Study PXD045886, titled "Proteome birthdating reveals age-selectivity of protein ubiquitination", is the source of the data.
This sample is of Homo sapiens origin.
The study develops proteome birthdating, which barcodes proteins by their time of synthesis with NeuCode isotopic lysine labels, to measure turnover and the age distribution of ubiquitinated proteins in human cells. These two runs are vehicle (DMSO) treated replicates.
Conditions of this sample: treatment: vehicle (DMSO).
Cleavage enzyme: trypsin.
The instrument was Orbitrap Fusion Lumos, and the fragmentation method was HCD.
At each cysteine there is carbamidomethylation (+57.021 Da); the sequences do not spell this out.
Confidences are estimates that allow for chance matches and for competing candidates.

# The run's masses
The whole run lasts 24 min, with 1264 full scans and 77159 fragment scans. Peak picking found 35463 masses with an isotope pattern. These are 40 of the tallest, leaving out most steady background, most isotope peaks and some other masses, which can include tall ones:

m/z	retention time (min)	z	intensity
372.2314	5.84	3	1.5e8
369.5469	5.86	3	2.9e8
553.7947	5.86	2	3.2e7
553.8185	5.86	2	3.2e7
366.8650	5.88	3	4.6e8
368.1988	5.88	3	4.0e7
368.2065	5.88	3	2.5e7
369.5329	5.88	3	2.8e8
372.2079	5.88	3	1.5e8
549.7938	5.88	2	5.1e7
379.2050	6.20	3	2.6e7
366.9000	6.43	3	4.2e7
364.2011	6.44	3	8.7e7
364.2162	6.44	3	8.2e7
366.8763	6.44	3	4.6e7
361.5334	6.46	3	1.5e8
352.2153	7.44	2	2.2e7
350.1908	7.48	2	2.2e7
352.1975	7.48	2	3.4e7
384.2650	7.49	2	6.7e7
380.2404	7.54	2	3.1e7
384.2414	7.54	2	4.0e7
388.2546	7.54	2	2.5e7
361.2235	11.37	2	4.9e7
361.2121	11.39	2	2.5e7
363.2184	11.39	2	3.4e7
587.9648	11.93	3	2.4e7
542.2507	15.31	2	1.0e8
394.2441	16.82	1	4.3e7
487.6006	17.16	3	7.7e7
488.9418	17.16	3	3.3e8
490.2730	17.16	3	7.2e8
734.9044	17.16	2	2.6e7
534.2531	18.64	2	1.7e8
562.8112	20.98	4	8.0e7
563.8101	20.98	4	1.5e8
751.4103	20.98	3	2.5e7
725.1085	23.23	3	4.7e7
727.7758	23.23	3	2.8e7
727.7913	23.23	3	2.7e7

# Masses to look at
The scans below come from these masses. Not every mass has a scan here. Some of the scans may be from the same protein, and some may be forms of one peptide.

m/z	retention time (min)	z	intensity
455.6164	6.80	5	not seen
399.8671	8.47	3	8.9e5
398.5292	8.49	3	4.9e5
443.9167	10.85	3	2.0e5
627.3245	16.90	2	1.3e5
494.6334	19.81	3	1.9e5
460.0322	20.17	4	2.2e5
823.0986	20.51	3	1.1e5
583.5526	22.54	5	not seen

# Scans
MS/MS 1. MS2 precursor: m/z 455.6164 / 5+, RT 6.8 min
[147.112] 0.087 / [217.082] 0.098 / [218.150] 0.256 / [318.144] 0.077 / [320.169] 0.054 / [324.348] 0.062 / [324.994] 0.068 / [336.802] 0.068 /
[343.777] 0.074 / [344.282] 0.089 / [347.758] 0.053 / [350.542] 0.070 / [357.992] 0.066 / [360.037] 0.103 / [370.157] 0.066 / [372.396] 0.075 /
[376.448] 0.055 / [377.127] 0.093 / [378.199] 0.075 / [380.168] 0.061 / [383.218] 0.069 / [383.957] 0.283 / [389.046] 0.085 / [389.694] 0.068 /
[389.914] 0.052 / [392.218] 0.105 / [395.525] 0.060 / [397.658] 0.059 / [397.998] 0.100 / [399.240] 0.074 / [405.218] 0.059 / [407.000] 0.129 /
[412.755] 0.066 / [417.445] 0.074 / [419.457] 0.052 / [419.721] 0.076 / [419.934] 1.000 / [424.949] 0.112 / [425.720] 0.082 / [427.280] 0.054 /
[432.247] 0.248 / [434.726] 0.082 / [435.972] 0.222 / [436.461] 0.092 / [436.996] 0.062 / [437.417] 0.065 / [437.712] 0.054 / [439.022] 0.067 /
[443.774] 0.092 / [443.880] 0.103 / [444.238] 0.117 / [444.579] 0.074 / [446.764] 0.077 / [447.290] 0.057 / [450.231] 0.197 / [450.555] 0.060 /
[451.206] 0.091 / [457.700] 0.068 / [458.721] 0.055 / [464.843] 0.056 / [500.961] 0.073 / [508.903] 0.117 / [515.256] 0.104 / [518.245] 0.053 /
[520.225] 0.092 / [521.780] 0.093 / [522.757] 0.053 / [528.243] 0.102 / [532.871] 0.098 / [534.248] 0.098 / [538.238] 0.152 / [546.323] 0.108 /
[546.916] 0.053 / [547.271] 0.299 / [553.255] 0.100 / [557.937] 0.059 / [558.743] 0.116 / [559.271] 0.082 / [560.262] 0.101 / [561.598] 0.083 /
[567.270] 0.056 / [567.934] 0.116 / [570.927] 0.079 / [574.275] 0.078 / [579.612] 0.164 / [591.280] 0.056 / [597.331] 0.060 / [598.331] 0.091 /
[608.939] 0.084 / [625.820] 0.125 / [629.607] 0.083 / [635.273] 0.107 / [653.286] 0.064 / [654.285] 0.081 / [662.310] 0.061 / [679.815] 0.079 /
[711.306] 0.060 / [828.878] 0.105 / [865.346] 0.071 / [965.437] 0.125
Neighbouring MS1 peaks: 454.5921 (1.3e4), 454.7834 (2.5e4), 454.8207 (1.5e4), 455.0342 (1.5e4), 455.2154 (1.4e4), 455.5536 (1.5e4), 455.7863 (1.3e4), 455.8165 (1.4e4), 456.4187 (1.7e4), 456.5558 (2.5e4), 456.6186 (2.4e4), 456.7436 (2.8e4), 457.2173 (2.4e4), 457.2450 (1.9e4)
Candidates, best first:
- GGHGAASPSEK[+114.0429]GAHPSGGADDVAK: 0.99
Source protein: Cytoskeleton-associated protein 4 (CKAP4, Q07065)
What each peak is:
147.112: y1
218.150: y2
318.144: b8^2
380.168: b5
432.247: y4
451.206: b6
458.721: y10^2
518.245: y15^3
520.225: b7-H2O
538.238: b7
547.271: y5
579.612: y17^3
591.280: y13^2
653.286: b21^3
679.815: b14^2
828.878: b18^2

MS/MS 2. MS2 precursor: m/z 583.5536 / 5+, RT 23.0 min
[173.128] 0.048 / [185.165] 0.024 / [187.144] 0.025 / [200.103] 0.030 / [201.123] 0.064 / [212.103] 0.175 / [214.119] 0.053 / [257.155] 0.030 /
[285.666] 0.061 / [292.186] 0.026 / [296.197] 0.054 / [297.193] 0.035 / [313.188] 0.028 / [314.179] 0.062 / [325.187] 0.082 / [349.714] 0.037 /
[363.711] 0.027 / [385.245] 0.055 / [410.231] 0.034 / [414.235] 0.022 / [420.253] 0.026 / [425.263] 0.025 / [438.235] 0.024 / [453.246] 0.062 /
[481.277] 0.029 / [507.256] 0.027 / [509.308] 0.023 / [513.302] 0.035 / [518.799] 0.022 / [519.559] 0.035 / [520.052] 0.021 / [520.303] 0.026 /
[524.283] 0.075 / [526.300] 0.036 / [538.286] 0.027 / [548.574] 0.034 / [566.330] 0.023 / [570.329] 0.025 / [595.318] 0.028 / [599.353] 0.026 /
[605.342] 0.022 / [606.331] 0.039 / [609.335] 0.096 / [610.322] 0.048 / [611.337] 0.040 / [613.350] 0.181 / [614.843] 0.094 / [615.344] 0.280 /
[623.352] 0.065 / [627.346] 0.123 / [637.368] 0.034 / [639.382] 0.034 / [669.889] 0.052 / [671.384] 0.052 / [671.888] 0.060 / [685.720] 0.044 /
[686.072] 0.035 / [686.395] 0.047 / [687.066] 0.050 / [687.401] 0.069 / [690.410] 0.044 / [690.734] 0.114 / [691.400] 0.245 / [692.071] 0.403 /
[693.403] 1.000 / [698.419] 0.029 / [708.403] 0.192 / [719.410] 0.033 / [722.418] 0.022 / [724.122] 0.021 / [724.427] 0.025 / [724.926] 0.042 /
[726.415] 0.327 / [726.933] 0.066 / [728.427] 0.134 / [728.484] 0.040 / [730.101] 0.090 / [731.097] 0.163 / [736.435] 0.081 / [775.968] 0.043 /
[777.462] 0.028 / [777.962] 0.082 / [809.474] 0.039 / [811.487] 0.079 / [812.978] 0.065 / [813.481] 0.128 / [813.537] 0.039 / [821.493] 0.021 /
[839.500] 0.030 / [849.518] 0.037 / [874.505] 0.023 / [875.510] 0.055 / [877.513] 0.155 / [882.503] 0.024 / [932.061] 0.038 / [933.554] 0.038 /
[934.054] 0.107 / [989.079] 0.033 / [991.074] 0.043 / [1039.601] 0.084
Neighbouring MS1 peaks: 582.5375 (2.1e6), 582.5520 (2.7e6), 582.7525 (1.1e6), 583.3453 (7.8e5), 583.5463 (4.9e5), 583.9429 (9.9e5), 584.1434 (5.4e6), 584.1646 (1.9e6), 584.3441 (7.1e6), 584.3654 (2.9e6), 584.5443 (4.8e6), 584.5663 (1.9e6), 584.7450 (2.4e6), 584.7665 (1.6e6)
Candidates, best first: no reliable match

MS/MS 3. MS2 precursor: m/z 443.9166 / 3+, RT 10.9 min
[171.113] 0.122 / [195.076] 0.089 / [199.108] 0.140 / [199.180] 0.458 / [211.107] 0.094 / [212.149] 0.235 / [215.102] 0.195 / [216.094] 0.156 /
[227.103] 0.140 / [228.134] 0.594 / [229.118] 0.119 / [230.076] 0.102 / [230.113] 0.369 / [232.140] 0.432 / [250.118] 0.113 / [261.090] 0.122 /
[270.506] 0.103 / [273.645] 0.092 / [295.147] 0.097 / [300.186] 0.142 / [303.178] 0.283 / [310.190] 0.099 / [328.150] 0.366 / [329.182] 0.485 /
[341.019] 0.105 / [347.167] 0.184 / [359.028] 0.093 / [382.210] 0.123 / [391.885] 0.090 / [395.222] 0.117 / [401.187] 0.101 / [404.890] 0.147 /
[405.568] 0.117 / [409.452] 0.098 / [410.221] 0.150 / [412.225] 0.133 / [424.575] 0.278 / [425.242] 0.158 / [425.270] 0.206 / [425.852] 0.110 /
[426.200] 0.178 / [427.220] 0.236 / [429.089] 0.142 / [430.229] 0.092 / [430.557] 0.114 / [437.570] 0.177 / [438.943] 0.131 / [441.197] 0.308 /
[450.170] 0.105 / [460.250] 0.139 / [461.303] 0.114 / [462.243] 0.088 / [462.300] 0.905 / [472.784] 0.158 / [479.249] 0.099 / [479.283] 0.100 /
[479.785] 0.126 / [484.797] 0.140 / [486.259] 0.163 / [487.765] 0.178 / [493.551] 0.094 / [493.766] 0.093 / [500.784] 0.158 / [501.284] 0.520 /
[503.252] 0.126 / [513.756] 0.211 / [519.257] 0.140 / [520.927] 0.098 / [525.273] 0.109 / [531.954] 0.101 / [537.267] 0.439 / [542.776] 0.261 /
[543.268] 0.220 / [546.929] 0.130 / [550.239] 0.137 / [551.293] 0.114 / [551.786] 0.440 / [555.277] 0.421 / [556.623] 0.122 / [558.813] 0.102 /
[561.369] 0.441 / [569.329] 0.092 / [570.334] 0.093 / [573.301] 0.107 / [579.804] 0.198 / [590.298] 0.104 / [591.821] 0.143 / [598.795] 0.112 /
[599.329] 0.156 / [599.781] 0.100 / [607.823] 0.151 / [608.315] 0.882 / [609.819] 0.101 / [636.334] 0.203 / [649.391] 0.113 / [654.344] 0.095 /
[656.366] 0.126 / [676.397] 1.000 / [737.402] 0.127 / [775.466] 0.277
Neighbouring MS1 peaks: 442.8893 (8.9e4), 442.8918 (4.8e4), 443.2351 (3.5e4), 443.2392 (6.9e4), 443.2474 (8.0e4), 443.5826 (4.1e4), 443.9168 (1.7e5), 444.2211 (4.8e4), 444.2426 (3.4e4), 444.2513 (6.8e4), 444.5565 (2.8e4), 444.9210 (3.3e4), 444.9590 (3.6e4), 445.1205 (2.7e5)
Candidates, best first:
- ETR[+10.0083]AVSDVHAVK[+8.0142]: 0.75
- other: 0.25
Source protein: Zinc finger protein 652 (ZNF652, Q9Y2D9), if the peptide is right
What each peak is:
199.108: b3^2
382.210: y7^2
462.300: y4
503.252: b9^2
561.369: y5
579.804: b11-NH3^2
636.334: b6-H2O
654.344: b6
676.397: y6

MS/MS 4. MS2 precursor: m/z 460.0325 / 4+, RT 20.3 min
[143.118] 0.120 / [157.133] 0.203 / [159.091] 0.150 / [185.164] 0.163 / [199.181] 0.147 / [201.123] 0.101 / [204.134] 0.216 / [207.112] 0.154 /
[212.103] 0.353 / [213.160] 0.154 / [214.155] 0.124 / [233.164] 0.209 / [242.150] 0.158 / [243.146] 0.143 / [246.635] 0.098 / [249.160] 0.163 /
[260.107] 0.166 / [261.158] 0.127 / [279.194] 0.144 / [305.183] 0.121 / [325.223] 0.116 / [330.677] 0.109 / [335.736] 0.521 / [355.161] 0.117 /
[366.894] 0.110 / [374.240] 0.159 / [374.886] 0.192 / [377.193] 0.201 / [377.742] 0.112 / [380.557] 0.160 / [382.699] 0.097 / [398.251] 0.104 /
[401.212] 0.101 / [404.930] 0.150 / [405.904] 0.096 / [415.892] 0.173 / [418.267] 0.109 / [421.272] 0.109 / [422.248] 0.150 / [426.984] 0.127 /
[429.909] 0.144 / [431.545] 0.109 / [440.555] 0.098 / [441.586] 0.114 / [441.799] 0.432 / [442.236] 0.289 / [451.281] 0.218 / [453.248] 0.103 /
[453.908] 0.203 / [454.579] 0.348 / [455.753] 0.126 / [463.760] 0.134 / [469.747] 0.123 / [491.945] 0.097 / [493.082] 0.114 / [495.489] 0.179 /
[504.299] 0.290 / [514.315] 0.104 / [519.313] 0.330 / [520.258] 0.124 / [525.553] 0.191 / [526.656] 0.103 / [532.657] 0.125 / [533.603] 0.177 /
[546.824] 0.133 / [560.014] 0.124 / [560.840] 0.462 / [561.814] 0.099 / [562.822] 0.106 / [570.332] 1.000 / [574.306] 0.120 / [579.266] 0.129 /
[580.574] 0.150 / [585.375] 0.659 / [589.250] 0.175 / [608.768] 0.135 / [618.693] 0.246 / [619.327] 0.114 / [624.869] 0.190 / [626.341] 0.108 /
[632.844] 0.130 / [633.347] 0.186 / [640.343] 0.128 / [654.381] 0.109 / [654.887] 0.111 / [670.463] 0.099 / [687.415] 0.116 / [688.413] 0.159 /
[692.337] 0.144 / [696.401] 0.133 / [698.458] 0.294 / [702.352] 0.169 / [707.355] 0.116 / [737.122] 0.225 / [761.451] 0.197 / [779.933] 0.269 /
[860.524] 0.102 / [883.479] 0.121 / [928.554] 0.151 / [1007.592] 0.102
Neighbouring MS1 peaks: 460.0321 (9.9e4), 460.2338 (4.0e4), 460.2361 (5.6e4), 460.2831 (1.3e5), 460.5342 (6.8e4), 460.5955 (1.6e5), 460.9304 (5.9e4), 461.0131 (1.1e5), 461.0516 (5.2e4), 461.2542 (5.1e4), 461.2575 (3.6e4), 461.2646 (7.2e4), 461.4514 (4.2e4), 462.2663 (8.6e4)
Candidates, best first:
- FLKPVIPNIQAK[+114.0429]GLGK: 0.98
Source protein: Protocadherin beta-11 (PCDHB11, Q9Y5F2)
What each peak is:
204.134: y2
233.164: a2
243.146: b2-H2O
261.158: b2
325.223: internal-KPV
374.240: y4
380.557: y10^3
453.248: internal-PNIQ
561.814: y10-NH3^2
570.332: y10^2
585.375: b5
670.463: a6
687.415: y6
698.458: b6
928.554: y8

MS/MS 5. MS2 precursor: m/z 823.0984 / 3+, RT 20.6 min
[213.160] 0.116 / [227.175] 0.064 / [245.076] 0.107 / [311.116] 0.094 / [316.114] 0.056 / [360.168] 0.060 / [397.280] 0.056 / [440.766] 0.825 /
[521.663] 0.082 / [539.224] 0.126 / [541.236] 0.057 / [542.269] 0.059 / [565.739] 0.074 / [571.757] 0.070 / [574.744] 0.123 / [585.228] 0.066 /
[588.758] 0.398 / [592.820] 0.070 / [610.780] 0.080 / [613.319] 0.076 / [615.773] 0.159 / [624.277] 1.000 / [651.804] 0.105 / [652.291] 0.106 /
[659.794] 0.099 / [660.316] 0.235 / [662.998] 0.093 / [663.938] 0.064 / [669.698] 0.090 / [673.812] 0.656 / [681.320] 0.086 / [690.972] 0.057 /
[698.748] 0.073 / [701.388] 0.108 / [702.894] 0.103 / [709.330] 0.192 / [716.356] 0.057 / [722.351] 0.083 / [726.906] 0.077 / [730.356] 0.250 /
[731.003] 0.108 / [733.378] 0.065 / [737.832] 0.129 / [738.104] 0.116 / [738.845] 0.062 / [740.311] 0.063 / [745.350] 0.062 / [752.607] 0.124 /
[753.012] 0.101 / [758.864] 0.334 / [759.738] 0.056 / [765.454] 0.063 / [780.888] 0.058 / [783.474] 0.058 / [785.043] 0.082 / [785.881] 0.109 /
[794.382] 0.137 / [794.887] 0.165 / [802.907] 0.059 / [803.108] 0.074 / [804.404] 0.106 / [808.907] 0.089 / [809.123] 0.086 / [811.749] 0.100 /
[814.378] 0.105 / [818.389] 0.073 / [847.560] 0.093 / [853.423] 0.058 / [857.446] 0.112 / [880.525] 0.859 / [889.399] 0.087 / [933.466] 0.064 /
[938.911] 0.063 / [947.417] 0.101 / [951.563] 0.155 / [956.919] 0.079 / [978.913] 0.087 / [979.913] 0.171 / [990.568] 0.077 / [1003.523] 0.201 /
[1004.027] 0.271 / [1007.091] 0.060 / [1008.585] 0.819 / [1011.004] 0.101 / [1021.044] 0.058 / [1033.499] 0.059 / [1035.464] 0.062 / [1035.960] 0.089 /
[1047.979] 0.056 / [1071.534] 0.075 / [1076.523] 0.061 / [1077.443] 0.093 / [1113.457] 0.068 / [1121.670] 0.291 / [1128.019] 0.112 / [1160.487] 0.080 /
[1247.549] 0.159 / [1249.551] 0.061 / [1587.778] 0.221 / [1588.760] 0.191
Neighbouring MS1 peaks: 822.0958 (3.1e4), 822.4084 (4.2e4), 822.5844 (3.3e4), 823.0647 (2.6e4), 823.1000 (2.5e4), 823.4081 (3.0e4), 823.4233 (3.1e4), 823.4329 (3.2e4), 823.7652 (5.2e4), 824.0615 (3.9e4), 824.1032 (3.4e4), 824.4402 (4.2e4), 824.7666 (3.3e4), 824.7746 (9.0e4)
Candidates, best first:
- M[+15.9949]HK[+114.0429]EEHEVAVLGPPPSTILPR: 0.60
- other: 0.40
Source protein: Interferon-induced transmembrane protein 1 (IFITM1, P13164), if the peptide is right
What each peak is:
440.766: y8^2
651.804: b10-H2O^2
652.291: b10-NH3^2
783.474: y7
794.382: b13^2
794.887: b13^2 M+1
880.525: y8
1033.499: b18-NH3^2

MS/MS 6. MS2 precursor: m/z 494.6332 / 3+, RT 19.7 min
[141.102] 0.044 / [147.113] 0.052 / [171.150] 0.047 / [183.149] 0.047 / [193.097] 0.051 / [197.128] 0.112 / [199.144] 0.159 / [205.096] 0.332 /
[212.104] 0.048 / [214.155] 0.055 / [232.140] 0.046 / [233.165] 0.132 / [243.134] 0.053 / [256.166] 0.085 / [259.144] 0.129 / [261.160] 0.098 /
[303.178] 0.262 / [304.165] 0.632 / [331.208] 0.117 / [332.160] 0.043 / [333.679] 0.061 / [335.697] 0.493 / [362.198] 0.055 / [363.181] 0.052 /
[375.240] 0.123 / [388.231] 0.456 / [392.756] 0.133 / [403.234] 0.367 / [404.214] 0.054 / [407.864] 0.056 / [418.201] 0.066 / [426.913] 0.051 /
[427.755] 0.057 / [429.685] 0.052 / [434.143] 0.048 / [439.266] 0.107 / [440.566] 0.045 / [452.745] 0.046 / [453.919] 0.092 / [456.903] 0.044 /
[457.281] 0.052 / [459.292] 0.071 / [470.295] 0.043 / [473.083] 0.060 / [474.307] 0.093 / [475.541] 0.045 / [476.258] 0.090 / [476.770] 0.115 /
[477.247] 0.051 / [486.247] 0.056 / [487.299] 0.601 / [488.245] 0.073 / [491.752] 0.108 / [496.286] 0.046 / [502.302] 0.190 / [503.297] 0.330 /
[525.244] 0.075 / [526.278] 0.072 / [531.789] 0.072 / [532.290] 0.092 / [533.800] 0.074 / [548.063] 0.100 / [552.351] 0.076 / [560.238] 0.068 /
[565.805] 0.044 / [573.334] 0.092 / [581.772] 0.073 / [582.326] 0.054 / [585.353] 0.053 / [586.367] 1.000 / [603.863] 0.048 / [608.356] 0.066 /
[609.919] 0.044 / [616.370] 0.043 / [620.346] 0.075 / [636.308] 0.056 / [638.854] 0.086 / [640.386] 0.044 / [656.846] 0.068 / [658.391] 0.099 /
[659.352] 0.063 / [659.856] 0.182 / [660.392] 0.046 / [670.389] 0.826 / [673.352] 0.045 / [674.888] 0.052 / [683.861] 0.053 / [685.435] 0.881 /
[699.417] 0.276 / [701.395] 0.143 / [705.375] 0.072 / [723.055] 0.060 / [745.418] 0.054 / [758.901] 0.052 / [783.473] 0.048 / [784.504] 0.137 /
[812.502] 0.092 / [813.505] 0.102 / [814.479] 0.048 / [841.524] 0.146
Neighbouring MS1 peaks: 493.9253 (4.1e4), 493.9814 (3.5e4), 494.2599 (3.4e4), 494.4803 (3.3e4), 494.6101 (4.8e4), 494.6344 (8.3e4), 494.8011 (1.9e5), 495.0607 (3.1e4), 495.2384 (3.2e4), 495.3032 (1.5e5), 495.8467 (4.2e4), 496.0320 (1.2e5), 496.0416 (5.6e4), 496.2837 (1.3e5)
Candidates, best first:
- FLK[+114.0429]PVIPNIQAK: 0.99
Source protein: Protocadherin beta-11 (PCDHB11, Q9Y5F2)
What each peak is:
147.113: y1
233.165: a2
261.160: b2
335.697: y6^2
459.292: y4
503.297: b3
573.334: y5
670.389: y6
699.417: b5
783.473: y7
812.502: b6
Likely also present: FGVVVVGVGR, 2+, precursor 494.80. Ions: b2 205.096, y2 232.140, b3 304.165, y3 331.208, y4 388.231, b4 403.234, y5 487.299, b5 502.302, y6 586.367, b7 658.391, y7 685.435, y8 784.504, b9 814.479, y9 841.524

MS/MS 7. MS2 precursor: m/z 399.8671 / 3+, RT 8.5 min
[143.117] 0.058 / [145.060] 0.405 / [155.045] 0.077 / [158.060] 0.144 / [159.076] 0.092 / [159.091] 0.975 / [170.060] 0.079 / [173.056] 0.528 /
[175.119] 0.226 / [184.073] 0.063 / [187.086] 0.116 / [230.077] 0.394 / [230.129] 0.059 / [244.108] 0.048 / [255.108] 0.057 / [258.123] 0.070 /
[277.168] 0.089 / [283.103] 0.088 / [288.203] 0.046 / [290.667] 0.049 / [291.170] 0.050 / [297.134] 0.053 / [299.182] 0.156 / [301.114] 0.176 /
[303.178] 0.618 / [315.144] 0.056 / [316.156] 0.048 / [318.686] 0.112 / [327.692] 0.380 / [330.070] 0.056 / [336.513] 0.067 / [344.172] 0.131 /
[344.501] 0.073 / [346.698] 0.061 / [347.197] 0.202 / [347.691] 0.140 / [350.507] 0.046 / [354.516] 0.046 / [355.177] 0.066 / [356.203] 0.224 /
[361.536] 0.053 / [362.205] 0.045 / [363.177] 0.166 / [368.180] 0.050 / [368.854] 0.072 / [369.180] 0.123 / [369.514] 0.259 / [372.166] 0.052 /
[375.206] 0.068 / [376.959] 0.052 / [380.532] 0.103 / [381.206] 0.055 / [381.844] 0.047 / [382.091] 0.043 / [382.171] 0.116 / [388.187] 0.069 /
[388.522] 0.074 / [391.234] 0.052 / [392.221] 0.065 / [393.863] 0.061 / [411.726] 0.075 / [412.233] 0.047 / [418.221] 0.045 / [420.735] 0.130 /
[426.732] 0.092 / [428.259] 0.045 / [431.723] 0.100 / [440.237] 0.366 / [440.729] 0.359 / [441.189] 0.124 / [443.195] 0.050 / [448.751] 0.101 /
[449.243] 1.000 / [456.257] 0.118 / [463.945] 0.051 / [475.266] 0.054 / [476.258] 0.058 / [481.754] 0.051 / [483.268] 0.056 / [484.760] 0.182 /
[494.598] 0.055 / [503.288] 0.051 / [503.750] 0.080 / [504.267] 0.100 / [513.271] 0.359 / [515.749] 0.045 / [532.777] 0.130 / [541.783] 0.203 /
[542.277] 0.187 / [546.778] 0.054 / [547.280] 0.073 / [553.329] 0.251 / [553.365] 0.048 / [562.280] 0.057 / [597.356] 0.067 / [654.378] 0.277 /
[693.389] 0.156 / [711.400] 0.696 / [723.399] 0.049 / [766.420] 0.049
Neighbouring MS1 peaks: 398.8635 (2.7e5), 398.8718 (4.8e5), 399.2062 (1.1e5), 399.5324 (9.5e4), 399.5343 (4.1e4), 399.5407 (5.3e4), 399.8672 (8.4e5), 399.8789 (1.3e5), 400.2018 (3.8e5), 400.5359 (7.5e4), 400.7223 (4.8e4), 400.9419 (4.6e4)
Candidates, best first: no confident match

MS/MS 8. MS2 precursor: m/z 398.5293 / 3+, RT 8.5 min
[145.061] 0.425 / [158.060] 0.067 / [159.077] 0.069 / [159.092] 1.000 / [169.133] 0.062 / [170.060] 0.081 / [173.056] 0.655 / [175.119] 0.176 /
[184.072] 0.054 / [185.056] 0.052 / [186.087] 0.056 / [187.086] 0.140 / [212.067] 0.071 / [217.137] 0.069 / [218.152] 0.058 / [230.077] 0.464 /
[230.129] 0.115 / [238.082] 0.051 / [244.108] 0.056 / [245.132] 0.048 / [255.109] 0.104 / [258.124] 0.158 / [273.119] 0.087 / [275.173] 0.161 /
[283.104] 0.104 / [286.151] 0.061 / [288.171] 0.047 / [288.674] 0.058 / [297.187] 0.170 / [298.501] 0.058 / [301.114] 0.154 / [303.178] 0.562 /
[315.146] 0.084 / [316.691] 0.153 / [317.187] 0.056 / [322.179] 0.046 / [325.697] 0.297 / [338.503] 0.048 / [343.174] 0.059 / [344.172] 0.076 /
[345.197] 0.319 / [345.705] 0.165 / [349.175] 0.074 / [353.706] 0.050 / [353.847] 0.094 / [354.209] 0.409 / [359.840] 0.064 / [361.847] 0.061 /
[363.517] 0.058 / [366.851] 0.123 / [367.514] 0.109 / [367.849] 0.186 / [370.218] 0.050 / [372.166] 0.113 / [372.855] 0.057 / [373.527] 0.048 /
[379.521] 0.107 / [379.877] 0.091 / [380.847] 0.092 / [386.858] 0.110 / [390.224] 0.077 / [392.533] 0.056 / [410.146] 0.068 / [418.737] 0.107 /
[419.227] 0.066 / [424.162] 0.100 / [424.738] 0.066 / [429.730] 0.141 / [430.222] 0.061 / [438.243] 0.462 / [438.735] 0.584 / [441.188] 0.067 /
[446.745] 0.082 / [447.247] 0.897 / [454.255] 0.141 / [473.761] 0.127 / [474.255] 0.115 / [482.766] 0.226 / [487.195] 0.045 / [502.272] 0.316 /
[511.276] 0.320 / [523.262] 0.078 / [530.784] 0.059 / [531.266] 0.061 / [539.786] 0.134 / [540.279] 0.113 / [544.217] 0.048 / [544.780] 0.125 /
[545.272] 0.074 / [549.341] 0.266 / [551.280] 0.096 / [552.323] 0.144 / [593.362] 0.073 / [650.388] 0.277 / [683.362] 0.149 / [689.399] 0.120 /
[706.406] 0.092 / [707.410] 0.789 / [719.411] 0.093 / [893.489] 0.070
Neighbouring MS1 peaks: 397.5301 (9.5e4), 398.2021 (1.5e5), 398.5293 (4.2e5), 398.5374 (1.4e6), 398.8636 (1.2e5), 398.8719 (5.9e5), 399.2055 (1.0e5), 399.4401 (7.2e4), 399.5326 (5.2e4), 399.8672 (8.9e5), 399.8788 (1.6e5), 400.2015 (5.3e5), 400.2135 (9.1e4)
Candidates, best first: unknown

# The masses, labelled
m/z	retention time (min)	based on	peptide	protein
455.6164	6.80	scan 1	GGHGAASPSEK[+114.0429]GAHPSGGADDVAK	CKAP4
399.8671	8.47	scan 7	unassigned	-
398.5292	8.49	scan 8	unassigned	-
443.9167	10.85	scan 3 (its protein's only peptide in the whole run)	ETR[+10.0083]AVSDVHAVK[+8.0142] (uncertain)	ZNF652, if the peptide is right (rests on one peptide)
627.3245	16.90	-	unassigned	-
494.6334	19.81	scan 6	FLK[+114.0429]PVIPNIQAK	PCDHB11
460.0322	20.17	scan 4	FLKPVIPNIQAK[+114.0429]GLGK	PCDHB11
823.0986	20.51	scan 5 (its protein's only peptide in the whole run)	M[+15.9949]HK[+114.0429]EEHEVAVLGPPPSTILPR (uncertain)	IFITM1, if the peptide is right (rests on one peptide)
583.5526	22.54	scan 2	unassigned	-

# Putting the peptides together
- Scans 4 and 6: 2 peptides of Protocadherin beta-11 (PCDHB11, Q9Y5F2). These scans cover residues 766-781 of its 797 residues.